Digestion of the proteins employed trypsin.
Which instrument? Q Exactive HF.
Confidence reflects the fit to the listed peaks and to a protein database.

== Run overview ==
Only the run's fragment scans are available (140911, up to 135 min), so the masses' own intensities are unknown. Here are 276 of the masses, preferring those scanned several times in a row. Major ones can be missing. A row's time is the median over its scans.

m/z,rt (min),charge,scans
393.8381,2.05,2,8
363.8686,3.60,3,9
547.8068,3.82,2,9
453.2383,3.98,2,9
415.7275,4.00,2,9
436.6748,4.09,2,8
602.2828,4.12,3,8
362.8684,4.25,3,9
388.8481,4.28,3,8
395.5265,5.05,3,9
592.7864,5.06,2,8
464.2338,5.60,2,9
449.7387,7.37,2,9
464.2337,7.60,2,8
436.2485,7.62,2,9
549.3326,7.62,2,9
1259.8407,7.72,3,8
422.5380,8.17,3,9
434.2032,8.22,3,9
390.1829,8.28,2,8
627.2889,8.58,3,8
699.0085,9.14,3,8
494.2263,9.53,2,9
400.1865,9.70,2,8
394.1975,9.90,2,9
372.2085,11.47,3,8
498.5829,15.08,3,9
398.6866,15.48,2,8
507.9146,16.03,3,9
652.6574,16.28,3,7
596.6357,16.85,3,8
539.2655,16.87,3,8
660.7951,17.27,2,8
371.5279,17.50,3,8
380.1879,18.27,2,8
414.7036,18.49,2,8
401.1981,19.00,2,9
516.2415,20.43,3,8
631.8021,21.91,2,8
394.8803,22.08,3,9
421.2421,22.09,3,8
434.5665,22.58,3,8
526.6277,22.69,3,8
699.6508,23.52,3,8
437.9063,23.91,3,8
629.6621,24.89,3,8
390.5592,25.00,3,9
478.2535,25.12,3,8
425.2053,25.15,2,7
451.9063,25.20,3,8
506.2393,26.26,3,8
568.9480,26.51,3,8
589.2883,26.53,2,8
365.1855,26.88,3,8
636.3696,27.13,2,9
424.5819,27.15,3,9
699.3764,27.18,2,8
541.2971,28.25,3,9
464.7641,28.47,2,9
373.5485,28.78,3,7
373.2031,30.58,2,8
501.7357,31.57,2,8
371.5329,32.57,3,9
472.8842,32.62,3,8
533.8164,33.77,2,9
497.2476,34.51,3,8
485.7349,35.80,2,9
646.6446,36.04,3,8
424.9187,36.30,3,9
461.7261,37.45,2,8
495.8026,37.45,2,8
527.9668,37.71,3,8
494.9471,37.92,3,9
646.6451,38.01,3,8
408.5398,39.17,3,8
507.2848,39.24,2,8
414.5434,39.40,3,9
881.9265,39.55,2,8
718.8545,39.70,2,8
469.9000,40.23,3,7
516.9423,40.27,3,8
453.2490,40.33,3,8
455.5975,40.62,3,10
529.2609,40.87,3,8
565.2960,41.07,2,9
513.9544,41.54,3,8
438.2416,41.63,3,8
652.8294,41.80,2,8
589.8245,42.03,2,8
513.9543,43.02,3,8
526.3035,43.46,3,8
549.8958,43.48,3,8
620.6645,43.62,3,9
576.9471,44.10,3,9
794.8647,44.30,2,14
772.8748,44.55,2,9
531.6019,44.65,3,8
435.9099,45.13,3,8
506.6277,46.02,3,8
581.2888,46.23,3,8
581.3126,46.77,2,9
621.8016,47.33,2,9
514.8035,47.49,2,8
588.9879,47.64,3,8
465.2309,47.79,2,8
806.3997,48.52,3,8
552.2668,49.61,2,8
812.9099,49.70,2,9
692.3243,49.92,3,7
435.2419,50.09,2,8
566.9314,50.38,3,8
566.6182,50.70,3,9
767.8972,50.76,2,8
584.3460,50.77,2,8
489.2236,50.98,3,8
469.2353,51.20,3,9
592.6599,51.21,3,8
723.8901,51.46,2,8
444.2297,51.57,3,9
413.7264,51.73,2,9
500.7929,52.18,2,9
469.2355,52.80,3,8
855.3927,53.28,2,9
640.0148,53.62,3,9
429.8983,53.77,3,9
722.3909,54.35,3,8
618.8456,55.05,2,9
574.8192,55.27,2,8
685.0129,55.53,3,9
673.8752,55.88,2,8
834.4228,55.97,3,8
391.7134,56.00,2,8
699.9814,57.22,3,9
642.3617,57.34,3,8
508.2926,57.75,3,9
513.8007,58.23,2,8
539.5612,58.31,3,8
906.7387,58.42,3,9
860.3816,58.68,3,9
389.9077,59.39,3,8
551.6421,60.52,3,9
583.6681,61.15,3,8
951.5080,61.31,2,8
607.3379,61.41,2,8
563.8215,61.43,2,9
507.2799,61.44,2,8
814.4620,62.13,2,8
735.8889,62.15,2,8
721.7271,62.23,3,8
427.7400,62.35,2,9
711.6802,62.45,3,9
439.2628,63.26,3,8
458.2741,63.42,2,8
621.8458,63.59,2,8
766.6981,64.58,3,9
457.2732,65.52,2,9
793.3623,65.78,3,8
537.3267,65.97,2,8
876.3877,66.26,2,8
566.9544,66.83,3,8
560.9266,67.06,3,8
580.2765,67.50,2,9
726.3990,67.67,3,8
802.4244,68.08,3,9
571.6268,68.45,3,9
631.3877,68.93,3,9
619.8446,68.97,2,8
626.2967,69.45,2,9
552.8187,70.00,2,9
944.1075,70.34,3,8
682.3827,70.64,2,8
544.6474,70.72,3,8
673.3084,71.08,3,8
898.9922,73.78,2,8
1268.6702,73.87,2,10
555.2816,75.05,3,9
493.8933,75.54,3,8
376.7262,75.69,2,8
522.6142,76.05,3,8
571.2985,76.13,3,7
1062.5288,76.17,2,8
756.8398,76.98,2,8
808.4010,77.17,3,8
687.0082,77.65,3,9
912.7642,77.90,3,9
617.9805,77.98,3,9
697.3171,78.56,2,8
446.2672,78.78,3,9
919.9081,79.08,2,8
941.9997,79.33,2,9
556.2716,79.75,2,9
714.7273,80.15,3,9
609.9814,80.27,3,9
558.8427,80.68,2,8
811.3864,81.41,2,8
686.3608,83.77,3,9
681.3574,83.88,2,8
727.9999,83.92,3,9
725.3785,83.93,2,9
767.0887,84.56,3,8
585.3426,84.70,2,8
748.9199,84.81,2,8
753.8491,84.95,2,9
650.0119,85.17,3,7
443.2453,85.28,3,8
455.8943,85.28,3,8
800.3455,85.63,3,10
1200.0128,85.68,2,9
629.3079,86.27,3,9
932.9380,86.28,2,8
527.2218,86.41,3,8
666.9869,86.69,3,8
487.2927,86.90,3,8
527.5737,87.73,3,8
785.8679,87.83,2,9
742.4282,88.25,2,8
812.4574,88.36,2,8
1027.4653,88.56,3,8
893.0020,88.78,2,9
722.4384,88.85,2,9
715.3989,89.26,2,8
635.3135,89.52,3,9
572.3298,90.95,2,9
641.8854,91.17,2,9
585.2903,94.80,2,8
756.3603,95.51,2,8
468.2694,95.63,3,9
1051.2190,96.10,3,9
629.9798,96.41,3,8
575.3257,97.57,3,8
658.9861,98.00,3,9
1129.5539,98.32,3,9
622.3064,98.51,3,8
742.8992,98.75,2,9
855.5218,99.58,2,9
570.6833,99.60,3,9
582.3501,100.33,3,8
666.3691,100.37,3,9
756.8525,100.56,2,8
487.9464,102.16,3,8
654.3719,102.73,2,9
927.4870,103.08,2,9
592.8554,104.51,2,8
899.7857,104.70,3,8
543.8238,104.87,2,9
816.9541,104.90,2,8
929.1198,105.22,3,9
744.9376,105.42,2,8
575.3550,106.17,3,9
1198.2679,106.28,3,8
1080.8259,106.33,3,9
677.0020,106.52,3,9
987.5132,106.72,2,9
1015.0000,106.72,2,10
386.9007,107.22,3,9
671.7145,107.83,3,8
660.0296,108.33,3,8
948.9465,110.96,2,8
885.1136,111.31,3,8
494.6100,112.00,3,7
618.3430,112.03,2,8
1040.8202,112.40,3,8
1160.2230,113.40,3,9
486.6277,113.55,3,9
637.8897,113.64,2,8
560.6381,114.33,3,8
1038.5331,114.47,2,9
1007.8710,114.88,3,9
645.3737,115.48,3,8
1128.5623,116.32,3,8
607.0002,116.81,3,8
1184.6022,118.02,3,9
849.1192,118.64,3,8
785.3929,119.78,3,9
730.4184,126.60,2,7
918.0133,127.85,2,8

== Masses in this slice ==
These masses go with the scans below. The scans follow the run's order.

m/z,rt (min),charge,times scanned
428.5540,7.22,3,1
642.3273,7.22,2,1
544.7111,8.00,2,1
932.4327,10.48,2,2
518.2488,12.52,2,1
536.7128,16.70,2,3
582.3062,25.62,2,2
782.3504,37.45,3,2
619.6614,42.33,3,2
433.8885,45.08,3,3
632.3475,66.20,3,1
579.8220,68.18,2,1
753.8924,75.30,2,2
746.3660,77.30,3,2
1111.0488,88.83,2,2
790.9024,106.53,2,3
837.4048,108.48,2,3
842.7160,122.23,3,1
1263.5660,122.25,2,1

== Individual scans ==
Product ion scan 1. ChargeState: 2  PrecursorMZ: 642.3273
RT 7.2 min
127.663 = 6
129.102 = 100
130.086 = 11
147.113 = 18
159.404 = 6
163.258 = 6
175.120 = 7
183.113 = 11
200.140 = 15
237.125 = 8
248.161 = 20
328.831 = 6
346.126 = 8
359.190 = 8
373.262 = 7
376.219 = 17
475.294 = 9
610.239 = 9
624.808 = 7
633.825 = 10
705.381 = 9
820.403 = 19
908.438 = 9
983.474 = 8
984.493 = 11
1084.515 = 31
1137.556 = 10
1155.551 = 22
What each peak is: [(147.11, "y1+ +K"), (248.16, "y2+ +T"), (376.22, "y3+ +Q"), (475.29, "y4+ +V"), (705.38, "y6+ +TE"), (820.40, "y7+ +D"), (983.47, "y8+ +Y"), (1084.52, "y9+ +T"), (1155.55, "y10+ +A"), (200.14, "b2+ +KA"), (908.44, "b8+"), (1137.56, "b10+ +QT"), (129.10, "y1-H2O+"), (130.09, "y1-NH3+"), (359.19, "y3-NH3+"), (183.11, "b2-NH3+"), (633.83, "precursor-NH3++"), (346.13, "DTE internal")]
Best hit: KATYDTEVQTK
P(correct): 99%

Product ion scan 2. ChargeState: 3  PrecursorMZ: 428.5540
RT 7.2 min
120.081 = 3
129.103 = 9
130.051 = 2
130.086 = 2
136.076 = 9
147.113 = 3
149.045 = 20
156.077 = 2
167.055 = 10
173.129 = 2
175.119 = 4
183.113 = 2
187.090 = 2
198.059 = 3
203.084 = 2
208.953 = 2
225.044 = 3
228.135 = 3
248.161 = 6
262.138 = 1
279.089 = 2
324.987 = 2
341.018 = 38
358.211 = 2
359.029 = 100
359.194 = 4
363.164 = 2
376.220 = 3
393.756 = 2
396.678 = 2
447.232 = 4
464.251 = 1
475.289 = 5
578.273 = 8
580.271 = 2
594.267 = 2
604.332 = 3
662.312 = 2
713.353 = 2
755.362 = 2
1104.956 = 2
Same neutral mass as scan 1, in a different charge state and at about the same time. Recurring here: scan 1's y1+, y2+, y3+ and y4+.
What each peak is: [(147.11, "y1+ +K"), (248.16, "y2+ +T"), (376.22, "y3+ +Q"), (475.29, "y4+ +V"), (604.33, "y5+ +E"), (464.25, "b4+"), (129.10, "y1-H2O+"), (130.09, "y1-NH3+"), (358.21, "y3-H2O+"), (359.19, "y3-NH3+"), (183.11, "b2-NH3+"), (662.31, "b6-H2O+"), (396.68, "b7-NH3++"), (136.08, "imm(Y)")]
Best hit: KATYDTEVQTK
P(correct): 99%

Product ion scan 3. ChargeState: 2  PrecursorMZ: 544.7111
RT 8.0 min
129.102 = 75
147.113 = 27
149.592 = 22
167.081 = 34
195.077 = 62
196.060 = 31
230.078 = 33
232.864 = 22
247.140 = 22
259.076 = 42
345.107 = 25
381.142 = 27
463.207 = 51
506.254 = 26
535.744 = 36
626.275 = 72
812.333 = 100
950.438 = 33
What each peak is: [(463.21, "y4+"), (626.28, "y5+ +Y"), (812.33, "y7+ +AD"), (259.08, "b2-H2O+")]
Best hit: EM(ox)ADYC(cam)AGR
P(correct): 90%

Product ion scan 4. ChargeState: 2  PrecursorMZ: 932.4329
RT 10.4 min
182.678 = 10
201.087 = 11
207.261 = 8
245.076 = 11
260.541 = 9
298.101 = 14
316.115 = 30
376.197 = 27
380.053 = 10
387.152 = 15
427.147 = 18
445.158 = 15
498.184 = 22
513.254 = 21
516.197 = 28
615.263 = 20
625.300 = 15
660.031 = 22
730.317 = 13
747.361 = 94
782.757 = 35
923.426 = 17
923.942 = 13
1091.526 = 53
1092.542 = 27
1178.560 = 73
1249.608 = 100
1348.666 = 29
What each peak is: nothing assigned
Best hit: not identified

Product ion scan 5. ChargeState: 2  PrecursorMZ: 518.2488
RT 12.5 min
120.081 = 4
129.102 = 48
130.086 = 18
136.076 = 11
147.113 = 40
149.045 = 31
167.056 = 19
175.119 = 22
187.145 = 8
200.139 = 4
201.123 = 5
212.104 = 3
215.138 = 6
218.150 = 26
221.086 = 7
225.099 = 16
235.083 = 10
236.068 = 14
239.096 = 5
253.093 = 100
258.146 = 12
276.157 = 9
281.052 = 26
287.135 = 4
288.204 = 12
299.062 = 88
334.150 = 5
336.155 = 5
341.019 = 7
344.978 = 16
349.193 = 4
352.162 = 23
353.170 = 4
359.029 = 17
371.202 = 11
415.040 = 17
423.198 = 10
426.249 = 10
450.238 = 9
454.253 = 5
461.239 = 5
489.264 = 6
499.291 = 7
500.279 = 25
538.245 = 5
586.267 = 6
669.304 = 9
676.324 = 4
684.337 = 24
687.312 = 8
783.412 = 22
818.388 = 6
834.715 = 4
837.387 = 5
What each peak is: [(147.11, "y1+ +K"), (218.15, "y2+ +A"), (349.19, "y3+ +M"), (450.24, "y4+ +T"), (684.34, "y6+ +AY"), (783.41, "y7+ +V"), (253.09, "b2+ +DH"), (352.16, "b3+ +V"), (423.20, "b4+ +A"), (212.10, "b4++"), (586.27, "b5+ +Y"), (687.31, "b6+ +T"), (129.10, "y1-H2O+"), (130.09, "y1-NH3+"), (200.14, "y2-H2O+"), (201.12, "y2-NH3+"), (235.08, "b2-H2O+"), (334.15, "b3-H2O+"), (669.30, "b6-H2O+"), (225.10, "a2+"), (336.16, "AYT internal"), (136.08, "imm(Y)")]
Best hit: DHVAYTMAK
P(correct): 99%

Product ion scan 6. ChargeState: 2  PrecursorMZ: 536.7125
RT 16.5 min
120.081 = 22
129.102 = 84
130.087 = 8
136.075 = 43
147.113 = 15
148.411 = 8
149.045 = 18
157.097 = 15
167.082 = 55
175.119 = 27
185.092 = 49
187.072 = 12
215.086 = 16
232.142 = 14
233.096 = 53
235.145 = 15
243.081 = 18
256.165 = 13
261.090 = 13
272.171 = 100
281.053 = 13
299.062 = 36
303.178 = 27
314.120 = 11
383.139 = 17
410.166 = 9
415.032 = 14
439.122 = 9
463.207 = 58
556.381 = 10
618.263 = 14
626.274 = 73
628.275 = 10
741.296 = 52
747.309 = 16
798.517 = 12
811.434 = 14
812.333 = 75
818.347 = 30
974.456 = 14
Compared with scan 3, this peptide measures about 16.00 Da lighter. Shared peaks include that scan's y4+, y5+ and y7+.
What each peak is: [(175.12, "y1+ +R"), (232.14, "y2+ +G"), (303.18, "y3+ +A"), (463.21, "y4+ +C(cam)"), (626.27, "y5+ +Y"), (741.30, "y6+ +D"), (812.33, "y7+ +A"), (261.09, "b2+ +EM"), (243.08, "b2-H2O+"), (314.12, "b3-H2O+"), (233.10, "a2+"), (187.07, "AD internal"), (136.08, "imm(Y)")]
Best hit: EMADYC(cam)AGR
P(correct): 99%

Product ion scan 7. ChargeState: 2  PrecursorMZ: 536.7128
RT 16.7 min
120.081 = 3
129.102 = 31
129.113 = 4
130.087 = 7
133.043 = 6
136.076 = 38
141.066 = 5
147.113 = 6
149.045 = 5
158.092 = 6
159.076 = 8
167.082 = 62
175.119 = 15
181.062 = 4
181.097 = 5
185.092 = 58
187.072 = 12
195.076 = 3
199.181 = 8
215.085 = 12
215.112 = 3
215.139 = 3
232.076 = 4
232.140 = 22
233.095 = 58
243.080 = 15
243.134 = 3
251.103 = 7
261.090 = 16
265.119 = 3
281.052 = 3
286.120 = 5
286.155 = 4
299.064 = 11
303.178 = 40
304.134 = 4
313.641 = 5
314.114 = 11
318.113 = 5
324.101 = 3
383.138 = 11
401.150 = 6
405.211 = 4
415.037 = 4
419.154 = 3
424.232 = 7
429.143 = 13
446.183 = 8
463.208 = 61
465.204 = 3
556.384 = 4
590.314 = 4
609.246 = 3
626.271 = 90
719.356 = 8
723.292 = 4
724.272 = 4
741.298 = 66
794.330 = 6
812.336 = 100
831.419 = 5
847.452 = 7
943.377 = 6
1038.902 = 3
Same precursor as scan 6 and at about the same time. The peaks in common include scan 6's b2+, y1+, y2+, y3+, y4+, y5+, y6+ and y7+.
What each peak is: [(175.12, "y1+ +R"), (232.14, "y2+ +G"), (303.18, "y3+ +A"), (463.21, "y4+ +C(cam)"), (626.27, "y5+ +Y"), (313.64, "y5++"), (741.30, "y6+ +D"), (812.34, "y7+ +A"), (943.38, "y8+ +M"), (261.09, "b2+ +EM"), (158.09, "y1-NH3+"), (215.11, "y2-NH3+"), (446.18, "y4-NH3+"), (609.25, "y5-NH3+"), (723.29, "y6-H2O+"), (724.27, "y6-NH3+"), (794.33, "y7-H2O+"), (243.08, "b2-H2O+"), (314.11, "b3-H2O+"), (429.14, "b4-H2O+"), (233.10, "a2+"), (304.13, "a3+"), (159.08, "AD-CO internal"), (187.07, "AD internal"), (232.08, "C(cam)A internal"), (318.11, "MAD internal"), (324.10, "YC(cam) internal"), (129.11, "imm(R)"), (133.04, "imm(C(cam))"), (136.08, "imm(Y)")]
Best hit: EMADYC(cam)AGR
P(correct): 99%

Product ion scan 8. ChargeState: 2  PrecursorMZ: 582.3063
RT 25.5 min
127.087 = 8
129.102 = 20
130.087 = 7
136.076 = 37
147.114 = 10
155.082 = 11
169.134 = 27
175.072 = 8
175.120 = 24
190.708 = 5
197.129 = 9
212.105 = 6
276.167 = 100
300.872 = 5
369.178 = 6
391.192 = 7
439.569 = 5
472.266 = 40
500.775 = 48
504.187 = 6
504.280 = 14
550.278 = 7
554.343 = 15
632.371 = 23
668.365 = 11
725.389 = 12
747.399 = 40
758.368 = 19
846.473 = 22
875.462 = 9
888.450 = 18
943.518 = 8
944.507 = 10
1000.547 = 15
What each peak is: [(175.12, "y1+ +R"), (276.17, "y2+ +T"), (391.19, "y3+ +D"), (504.28, "y4+ +L"), (632.37, "y5+ +K"), (747.40, "y6+ +D"), (846.47, "y7+ +V"), (943.52, "y8+ +P"), (472.27, "y8++"), (1000.55, "y9+ +G"), (500.78, "y9++"), (888.45, "b8+"), (127.09, "GP-CO internal"), (155.08, "GP internal"), (169.13, "PV-CO internal"), (197.13, "PV internal"), (369.18, "GPVD internal"), (668.37, "PVDKLD internal"), (136.08, "imm(Y)")]
Best hit: YGPVDKLDTR
P(correct): 99%

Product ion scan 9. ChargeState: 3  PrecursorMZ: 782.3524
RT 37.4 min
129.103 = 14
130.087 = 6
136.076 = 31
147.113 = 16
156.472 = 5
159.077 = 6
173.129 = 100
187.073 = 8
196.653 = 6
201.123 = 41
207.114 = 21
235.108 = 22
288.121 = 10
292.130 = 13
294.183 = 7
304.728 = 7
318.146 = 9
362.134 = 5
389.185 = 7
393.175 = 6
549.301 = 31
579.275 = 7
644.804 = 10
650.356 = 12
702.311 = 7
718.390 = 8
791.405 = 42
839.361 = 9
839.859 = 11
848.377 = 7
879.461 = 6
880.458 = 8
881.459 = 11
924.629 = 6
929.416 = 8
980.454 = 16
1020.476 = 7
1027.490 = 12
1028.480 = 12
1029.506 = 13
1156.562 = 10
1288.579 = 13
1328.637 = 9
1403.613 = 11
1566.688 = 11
What each peak is: nothing assigned
Best hit: unknown

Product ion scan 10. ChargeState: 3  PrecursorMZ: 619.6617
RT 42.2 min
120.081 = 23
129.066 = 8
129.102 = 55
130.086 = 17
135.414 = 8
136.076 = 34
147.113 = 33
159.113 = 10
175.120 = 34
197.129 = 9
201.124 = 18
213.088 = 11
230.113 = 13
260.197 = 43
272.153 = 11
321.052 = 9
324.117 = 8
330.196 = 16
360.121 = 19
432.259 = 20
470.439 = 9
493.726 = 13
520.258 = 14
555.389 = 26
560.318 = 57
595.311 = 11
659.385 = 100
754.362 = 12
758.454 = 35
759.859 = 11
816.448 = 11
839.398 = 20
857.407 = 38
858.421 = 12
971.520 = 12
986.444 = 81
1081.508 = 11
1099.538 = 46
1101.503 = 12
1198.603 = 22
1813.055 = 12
What each peak is: [(175.12, "y1+ +R"), (432.26, "y3+ +KE"), (560.32, "y4+ +Q"), (659.39, "y5+ +V"), (330.20, "y5++"), (758.45, "y6+ +V"), (857.41, "b7+"), (986.44, "b8+ +E"), (493.73, "b8++"), (1099.54, "b9+ +L"), (1198.60, "b10+ +V"), (839.40, "b7-H2O+"), (1081.51, "b9-H2O+"), (201.12, "a2+")]
Best hit: EVDRLEDELVVQKER
P(correct): 99%

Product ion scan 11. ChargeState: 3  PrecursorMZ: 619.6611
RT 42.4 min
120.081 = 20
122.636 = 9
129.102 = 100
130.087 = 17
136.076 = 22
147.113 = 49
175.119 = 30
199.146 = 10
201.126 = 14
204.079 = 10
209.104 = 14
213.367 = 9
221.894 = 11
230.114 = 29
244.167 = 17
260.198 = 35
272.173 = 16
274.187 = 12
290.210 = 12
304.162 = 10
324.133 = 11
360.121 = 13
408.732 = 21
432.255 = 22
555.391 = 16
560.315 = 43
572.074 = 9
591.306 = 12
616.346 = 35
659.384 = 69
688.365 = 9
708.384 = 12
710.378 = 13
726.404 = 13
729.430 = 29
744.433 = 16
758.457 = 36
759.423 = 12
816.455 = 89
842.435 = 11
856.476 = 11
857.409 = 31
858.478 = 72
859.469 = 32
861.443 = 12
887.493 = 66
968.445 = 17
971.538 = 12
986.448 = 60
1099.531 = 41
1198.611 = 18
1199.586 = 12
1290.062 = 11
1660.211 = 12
The same precursor as scan 10 and at about the same time. Recurring here: scan 10's b8+, b9+, b10+, y1+, y3+, y4+, y5+ and y6+.
What each peak is: [(175.12, "y1+ +R"), (304.16, "y2+ +E"), (432.26, "y3+ +K"), (560.32, "y4+ +Q"), (659.38, "y5+ +V"), (758.46, "y6+ +V"), (857.41, "b7+"), (986.45, "b8+ +E"), (1099.53, "b9+ +L"), (1198.61, "b10+ +V"), (968.45, "b8-H2O+"), (201.13, "a2+")]
Best hit: EVDRLEDELVVQKER
P(correct): 99%

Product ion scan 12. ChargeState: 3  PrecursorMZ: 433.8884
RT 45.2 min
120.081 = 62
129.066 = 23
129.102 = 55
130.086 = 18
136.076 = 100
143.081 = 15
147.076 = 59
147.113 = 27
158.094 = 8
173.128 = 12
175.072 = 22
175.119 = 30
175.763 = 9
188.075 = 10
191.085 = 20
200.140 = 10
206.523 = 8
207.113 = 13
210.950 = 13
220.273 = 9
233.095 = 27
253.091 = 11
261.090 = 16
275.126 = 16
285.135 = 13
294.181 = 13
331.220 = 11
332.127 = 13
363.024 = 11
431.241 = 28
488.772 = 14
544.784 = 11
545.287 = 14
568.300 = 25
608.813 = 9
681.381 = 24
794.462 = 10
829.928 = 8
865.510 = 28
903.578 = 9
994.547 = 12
What each peak is: [(147.11, "y1+ +K"), (294.18, "y2+ +F"), (431.24, "y3+ +H"), (568.30, "y4+ +H"), (681.38, "y5+ +I"), (794.46, "y6+ +L"), (865.51, "y7+ +A"), (994.55, "y8+ +E"), (175.07, "b2+ +SS"), (129.10, "y1-H2O+"), (130.09, "y1-NH3+"), (488.77, "y8-H2O++"), (147.08, "a2+"), (233.10, "ME-CO internal"), (261.09, "ME internal"), (275.13, "HH internal"), (285.14, "HF internal"), (332.13, "MEA internal"), (120.08, "imm(F)")]
Best hit: SSMEALIHHFK
P(correct): 99%

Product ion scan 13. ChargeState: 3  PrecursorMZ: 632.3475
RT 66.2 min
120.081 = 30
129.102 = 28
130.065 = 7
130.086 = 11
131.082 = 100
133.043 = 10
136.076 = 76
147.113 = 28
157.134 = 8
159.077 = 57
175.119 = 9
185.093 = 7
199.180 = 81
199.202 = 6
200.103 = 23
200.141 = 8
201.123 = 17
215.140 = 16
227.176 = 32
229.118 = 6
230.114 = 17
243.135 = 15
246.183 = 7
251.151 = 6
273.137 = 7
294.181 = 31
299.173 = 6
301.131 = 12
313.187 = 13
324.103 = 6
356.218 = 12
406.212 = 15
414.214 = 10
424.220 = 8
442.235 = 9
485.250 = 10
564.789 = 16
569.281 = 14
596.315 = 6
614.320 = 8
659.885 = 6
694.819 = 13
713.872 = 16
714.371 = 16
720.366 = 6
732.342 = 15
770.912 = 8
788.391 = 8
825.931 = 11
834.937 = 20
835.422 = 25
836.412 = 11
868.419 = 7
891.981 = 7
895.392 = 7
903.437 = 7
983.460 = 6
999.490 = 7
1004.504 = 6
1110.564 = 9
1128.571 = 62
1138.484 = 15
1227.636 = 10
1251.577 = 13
What each peak is: [(147.11, "y1+ +K"), (294.18, "y2+ +F"), (788.39, "y6+"), (1128.57, "y9+ +PKD"), (564.79, "y9++"), (1227.64, "y10+ +V"), (614.32, "y10++"), (713.87, "y12++ +AQ"), (834.94, "y14++ +EI"), (227.18, "b2+ +LL"), (356.22, "b3+ +E"), (129.10, "y1-H2O+"), (130.09, "y1-NH3+"), (1110.56, "y9-H2O+"), (825.93, "y14-H2O++"), (199.18, "a2+"), (299.17, "AQV internal"), (313.19, "IAQ internal"), (720.37, "PKDHLE internal"), (120.08, "imm(F)"), (714.37, "y12++ isotope")]
Best hit: LLEIAQVPKDHLEDFK
P(correct): 99%

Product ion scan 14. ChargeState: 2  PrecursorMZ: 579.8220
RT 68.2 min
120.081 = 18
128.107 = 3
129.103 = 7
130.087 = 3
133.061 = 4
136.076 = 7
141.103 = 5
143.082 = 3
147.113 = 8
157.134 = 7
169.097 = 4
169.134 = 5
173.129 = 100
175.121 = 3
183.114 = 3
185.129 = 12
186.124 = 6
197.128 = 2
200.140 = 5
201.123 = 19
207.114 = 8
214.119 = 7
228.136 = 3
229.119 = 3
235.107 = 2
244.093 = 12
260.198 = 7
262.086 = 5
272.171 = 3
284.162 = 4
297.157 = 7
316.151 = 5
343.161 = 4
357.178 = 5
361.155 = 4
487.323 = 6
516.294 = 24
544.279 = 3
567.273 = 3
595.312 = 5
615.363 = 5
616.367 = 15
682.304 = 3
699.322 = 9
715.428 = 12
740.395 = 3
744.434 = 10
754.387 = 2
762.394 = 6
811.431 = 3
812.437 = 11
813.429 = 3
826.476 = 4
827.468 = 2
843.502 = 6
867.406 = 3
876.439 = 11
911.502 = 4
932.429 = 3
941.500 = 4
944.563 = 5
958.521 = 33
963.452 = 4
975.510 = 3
What each peak is: [(147.11, "y1+ +K"), (260.20, "y2+ +I"), (487.32, "y4+ +NL"), (616.37, "y5+ +E"), (715.43, "y6+ +V"), (843.50, "y7+ +Q"), (958.52, "y8+ +D"), (201.12, "b2+ +SI"), (316.15, "b3+ +D"), (129.10, "y1-H2O+"), (130.09, "y1-NH3+"), (826.48, "y7-NH3+"), (941.50, "y8-NH3+"), (183.11, "b2-H2O+"), (173.13, "a2+"), (200.14, "QV-CO internal"), (228.14, "QV internal"), (229.12, "ID internal"), (244.09, "DQ internal"), (343.16, "DQV internal"), (357.18, "IDQ internal")]
Best hit: SIDQVENLIK
P(correct): 99%

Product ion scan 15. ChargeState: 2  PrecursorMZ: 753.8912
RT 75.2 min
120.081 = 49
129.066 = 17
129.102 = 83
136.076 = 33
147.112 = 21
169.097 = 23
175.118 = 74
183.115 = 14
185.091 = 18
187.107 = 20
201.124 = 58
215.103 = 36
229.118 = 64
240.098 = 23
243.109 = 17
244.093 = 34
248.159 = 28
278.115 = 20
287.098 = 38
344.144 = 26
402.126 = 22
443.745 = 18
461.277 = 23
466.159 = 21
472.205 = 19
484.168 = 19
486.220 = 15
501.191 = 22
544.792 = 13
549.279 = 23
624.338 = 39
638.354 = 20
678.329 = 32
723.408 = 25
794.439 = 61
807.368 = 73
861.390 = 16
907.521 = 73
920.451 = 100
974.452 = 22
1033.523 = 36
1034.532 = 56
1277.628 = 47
What each peak is: [(147.11, "y1+ +K"), (248.16, "y2+ +T"), (461.28, "y4+ +NV"), (624.34, "y5+ +Y"), (723.41, "y6+ +V"), (794.44, "y7+ +A"), (907.52, "y8+ +L"), (215.10, "b2+ +VD"), (501.19, "b5+ +GND"), (129.10, "y1-H2O+"), (484.17, "b5-NH3+"), (187.11, "a2+"), (287.10, "DGN internal"), (402.13, "DGND internal"), (136.08, "imm(Y)")]
Best hit: VDGNDVLAVYNVTK
P(correct): 99%

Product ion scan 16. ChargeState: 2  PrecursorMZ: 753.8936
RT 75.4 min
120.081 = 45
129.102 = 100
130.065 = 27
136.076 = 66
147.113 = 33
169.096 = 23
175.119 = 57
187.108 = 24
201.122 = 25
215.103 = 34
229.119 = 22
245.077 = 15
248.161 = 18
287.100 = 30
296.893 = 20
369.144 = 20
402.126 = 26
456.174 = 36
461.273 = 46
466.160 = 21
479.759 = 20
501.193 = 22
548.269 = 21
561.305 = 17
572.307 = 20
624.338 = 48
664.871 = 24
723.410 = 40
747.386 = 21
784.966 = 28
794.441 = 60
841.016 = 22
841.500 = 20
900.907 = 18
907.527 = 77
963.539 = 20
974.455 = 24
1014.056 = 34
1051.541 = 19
The same precursor as scan 15 and at about the same time. The peaks in common include scan 15's b5+, y1+, y2+, y4+, y5+, y6+, y7+ and y8+.
What each peak is: [(147.11, "y1+ +K"), (248.16, "y2+ +T"), (461.27, "y4+ +NV"), (624.34, "y5+ +Y"), (723.41, "y6+ +V"), (794.44, "y7+ +A"), (907.53, "y8+ +L"), (215.10, "b2+ +VD"), (501.19, "b5+ +GND"), (129.10, "y1-H2O+"), (369.14, "b4-NH3+"), (187.11, "a2+"), (201.12, "VT internal"), (287.10, "DGN internal"), (402.13, "DGND internal"), (136.08, "imm(Y)")]
Best hit: VDGNDVLAVYNVTK
P(correct): 99%

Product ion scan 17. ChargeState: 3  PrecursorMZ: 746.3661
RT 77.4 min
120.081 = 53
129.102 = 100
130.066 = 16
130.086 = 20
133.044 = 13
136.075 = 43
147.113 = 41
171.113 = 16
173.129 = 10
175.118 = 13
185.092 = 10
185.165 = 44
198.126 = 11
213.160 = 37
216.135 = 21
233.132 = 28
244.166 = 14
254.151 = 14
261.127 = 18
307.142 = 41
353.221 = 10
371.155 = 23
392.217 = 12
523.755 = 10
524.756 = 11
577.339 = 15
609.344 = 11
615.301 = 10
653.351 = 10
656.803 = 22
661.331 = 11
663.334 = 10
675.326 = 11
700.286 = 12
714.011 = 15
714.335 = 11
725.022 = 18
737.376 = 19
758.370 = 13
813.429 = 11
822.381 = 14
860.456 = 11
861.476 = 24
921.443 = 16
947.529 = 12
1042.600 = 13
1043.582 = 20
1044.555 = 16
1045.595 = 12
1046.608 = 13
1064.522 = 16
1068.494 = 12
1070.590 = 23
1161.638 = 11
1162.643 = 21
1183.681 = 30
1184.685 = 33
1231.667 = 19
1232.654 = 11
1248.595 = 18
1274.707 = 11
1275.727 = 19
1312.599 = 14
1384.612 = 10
What each peak is: [(147.11, "y1+ +K"), (675.33, "y6+"), (822.38, "y7+ +M(ox)"), (921.44, "y8+ +V"), (1068.49, "y9+ +F"), (1312.60, "y11+ +PM(ox)"), (656.80, "y11++"), (213.16, "b2+ +VI"), (129.10, "y1-H2O+"), (130.09, "y1-NH3+"), (130.07, "y2-NH3++"), (758.37, "y7-CH4SO+"), (1248.60, "y11-CH4SO+"), (185.17, "a2+"), (371.16, "PSAD internal"), (120.08, "imm(F)")]
Best hit: VIISAPSADAPM(ox)FVM(ox)GVNEEK
P(correct): 90%

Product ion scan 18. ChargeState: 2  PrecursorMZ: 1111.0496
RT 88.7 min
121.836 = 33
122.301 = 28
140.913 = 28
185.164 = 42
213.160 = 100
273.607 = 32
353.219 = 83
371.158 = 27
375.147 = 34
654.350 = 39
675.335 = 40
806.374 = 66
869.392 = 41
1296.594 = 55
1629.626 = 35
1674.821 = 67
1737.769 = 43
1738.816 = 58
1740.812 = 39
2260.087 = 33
Against scan 17, this peptide measures about 15.99 Da lighter. The peaks in common include scan 17's b2+ and y6+. Shifted by that mass: that scan's y7+ to 806.37, y11+ to 1296.59.
What each peak is: [(675.34, "y6+"), (806.37, "y7+ +M"), (1296.59, "y11+"), (1737.77, "y16+"), (869.39, "y16++"), (213.16, "b2+ +VI"), (185.16, "a2+"), (371.16, "PSAD internal")]
Best hit: VIISAPSADAPM(ox)FVMGVNEEK
P(correct): 80%
Not ruled out: VIISAPSADAP(ox)MFVMGVNEEK - 5%

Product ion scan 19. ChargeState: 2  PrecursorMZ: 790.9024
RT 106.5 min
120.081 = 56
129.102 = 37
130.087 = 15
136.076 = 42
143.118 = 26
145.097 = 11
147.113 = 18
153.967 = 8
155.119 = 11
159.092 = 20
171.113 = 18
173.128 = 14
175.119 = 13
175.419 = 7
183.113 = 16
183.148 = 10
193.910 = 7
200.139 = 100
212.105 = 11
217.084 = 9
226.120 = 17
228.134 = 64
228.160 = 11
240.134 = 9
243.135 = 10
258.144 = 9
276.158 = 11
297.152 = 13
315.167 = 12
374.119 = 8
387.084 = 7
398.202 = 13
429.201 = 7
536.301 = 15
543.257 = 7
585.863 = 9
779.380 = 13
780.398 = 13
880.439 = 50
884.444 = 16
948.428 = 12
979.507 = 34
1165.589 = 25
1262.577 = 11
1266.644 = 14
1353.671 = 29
What each peak is: [(147.11, "y1+ +K"), (276.16, "y2+ +E"), (536.30, "y4+ +LF"), (779.38, "y6+ +NE"), (880.44, "y7+ +T"), (979.51, "y8+ +V"), (1165.59, "y9+ +W"), (1266.64, "y10+ +T"), (1353.67, "y11+ +S"), (228.13, "b2+ +NL"), (315.17, "b3+ +S"), (129.10, "y1-H2O+"), (130.09, "y1-NH3+"), (258.14, "y2-H2O+"), (297.15, "b3-H2O+"), (398.20, "b4-H2O+"), (200.14, "a2+"), (243.14, "EL internal"), (120.08, "imm(F)"), (159.09, "imm(W)")]
Best hit: NLSTWVTNELFEK
P(correct): 99%

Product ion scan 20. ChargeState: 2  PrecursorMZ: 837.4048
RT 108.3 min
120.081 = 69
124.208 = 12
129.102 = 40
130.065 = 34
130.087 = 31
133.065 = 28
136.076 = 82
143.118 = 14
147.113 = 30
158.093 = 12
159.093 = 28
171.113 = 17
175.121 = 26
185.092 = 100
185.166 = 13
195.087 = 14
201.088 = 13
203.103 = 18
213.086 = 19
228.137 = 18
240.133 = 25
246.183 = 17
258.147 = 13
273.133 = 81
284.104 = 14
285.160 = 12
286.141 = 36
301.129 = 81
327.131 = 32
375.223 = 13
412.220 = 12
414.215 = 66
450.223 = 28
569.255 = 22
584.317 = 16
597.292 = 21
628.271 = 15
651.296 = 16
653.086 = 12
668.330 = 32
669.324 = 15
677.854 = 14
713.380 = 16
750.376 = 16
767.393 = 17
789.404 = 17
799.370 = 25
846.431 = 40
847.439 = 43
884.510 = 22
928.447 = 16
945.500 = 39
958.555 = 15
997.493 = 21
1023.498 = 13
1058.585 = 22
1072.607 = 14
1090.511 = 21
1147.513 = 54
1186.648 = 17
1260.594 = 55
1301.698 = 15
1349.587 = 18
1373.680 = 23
What each peak is: [(147.11, "y1+ +K"), (799.37, "y7+"), (1147.51, "y10+ +GYQ"), (1260.59, "y11+ +L"), (1373.68, "y12+ +L"), (301.13, "b2+ +NW"), (414.22, "b3+ +L"), (584.32, "b5+ +LG"), (129.10, "y1-H2O+"), (130.09, "y1-NH3+"), (284.10, "b2-NH3+"), (273.13, "a2+"), (120.08, "imm(F)"), (136.08, "imm(Y)"), (159.09, "imm(W)")]
Best hit: NWLLGYQM(ox)AFDTAK
P(correct): 90%
Probably mixed in: VGTLDQLVGLSDDLAR (2+, m/z 836.45): y1+ 175.12, b3+ 258.15, y8+ 846.43, y9+ 945.50, y10+ 1058.59, y11+ 1186.65

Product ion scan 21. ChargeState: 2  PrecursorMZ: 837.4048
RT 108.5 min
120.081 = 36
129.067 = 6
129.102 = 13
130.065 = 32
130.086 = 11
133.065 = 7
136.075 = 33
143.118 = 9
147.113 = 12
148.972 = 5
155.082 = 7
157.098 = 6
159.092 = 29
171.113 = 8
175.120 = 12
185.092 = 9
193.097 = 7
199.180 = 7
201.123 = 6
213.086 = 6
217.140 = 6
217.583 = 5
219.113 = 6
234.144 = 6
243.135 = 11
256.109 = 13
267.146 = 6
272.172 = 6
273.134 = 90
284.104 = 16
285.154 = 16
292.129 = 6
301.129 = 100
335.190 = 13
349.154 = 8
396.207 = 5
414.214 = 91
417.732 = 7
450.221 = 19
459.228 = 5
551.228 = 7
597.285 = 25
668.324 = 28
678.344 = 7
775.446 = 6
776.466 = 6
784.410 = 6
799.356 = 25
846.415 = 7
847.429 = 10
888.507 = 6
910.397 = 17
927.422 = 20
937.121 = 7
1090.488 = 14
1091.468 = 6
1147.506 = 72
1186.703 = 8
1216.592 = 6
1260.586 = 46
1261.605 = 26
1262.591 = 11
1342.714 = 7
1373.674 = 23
Same precursor as scan 20 and at about the same time. Shared peaks include scan 20's b2+, b3+, y1+, y7+, y10+, y11+ and y12+.
What each peak is: [(147.11, "y1+ +K"), (799.36, "y7+"), (927.42, "y8+ +Q"), (1090.49, "y9+ +Y"), (1147.51, "y10+ +G"), (1260.59, "y11+ +L"), (1373.67, "y12+ +L"), (301.13, "b2+ +NW"), (414.21, "b3+ +L"), (129.10, "y1-H2O+"), (130.09, "y1-NH3+"), (201.12, "y2-NH3+"), (910.40, "y8-NH3+"), (678.34, "y12-H2O++"), (284.10, "b2-NH3+"), (396.21, "b3-H2O+"), (273.13, "a2+"), (143.12, "LG-CO internal"), (171.11, "LG internal"), (219.11, "AF internal"), (292.13, "YQ internal"), (120.08, "imm(F)"), (136.08, "imm(Y)"), (159.09, "imm(W)")]
Best hit: NWLLGYQM(ox)AFDTAK
P(correct): 99%

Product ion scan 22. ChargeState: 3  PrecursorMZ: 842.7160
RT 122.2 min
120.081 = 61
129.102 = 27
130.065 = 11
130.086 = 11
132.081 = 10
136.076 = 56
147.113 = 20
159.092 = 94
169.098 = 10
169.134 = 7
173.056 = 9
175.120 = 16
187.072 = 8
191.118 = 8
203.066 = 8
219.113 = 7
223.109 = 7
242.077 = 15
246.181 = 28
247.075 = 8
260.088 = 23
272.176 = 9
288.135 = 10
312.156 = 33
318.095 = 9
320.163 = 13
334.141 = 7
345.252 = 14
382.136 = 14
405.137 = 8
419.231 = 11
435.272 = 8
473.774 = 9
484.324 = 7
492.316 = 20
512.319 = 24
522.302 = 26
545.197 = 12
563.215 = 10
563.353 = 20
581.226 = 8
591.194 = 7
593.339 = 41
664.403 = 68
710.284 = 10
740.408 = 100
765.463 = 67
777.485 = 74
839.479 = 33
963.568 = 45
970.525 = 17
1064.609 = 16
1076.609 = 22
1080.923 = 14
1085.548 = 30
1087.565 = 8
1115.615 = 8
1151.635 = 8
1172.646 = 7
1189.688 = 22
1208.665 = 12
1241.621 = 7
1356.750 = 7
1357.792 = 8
What each peak is: [(147.11, "y1+ +K"), (246.18, "y2+ +V"), (345.25, "y3+ +V"), (492.32, "y4+ +F"), (563.35, "y5+ +A"), (664.40, "y6+ +T"), (777.49, "y7+ +L"), (963.57, "y8+ +W"), (1064.61, "y9+ +T"), (1151.64, "y10+ +S"), (1208.67, "y11+ +G"), (173.06, "b2+ +DG"), (260.09, "b3+ +S"), (581.23, "b6+ +YSA"), (129.10, "y1-H2O+"), (130.09, "y1-NH3+"), (473.77, "y8-NH3++"), (242.08, "b3-H2O+"), (405.14, "b4-H2O+"), (563.22, "b6-H2O+"), (710.28, "b7-H2O+"), (187.07, "GE internal"), (191.12, "AF-CO internal"), (203.07, "SD internal"), (219.11, "AF internal"), (288.14, "TW internal"), (318.10, "SDD internal"), (320.16, "TAF internal"), (334.14, "FGE internal"), (419.23, "TAFV internal"), (120.08, "imm(F)"), (136.08, "imm(Y)"), (159.09, "imm(W)")]
Best hit: DGSYSAFGESDDSGSTWLTAFVVK
P(correct): 99%

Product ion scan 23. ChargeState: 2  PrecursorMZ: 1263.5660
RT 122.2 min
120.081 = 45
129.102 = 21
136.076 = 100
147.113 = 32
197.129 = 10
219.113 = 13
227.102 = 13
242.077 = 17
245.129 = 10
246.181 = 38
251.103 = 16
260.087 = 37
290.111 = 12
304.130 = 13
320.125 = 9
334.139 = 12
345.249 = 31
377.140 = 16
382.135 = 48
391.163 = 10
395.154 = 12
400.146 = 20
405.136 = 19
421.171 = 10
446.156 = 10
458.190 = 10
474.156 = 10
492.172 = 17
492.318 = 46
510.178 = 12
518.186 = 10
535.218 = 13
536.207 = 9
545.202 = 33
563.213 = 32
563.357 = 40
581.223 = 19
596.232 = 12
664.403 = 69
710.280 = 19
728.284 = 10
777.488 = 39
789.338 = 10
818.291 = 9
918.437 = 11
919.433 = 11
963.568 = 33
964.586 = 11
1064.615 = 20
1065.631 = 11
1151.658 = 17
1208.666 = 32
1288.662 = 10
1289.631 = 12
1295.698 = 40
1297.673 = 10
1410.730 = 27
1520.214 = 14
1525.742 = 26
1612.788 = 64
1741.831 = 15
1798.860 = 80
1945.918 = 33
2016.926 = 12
The same neutral mass as scan 22, in a different charge state and at about the same time. Recurring here: scan 22's y4+, y5+, y6+, y7+, y8+, y9+, y10+ and y11+.
What each peak is: [(147.11, "y1+ +K"), (246.18, "y2+ +V"), (345.25, "y3+ +V"), (492.32, "y4+ +F"), (563.36, "y5+ +A"), (664.40, "y6+ +T"), (777.49, "y7+ +L"), (963.57, "y8+ +W"), (1064.62, "y9+ +T"), (1151.66, "y10+ +S"), (1208.67, "y11+ +G"), (1295.70, "y12+ +S"), (1410.73, "y13+ +D"), (1525.74, "y14+ +D"), (1612.79, "y15+ +S"), (1741.83, "y16+ +E"), (1798.86, "y17+ +G"), (1945.92, "y18+ +F"), (260.09, "b3+ +DGS"), (510.18, "b5+ +YS"), (581.22, "b6+ +A"), (728.28, "b7+ +F"), (129.10, "y1-H2O+"), (242.08, "b3-H2O+"), (405.14, "b4-H2O+"), (492.17, "b5-H2O+"), (563.21, "b6-H2O+"), (710.28, "b7-H2O+"), (219.11, "AF internal"), (251.10, "SY internal"), (334.14, "FGE internal"), (395.15, "GSYS internal"), (421.17, "FGES internal"), (120.08, "imm(F)"), (136.08, "imm(Y)")]
Best hit: DGSYSAFGESDDSGSTWLTAFVVK
P(correct): 99%

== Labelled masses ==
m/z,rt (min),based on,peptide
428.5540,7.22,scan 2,KATYDTEVQTK
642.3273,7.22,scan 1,KATYDTEVQTK
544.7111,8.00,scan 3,EM(ox)ADYC(cam)AGR
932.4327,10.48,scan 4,unlabelled
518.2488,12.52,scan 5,DHVAYTMAK
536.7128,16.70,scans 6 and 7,EMADYC(cam)AGR
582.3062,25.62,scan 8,YGPVDKLDTR
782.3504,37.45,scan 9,unlabelled
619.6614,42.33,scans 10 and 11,EVDRLEDELVVQKER
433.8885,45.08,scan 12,SSMEALIHHFK
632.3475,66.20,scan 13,LLEIAQVPKDHLEDFK
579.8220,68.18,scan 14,SIDQVENLIK
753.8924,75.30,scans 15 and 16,VDGNDVLAVYNVTK
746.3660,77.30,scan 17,VIISAPSADAPM(ox)FVM(ox)GVNEEK
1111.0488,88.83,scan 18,VIISAPSADAPM(ox)FVMGVNEEK (site uncertain)
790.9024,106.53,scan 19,NLSTWVTNELFEK
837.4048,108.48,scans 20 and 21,NWLLGYQM(ox)AFDTAK
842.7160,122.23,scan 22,DGSYSAFGESDDSGSTWLTAFVVK
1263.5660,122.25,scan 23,DGSYSAFGESDDSGSTWLTAFVVK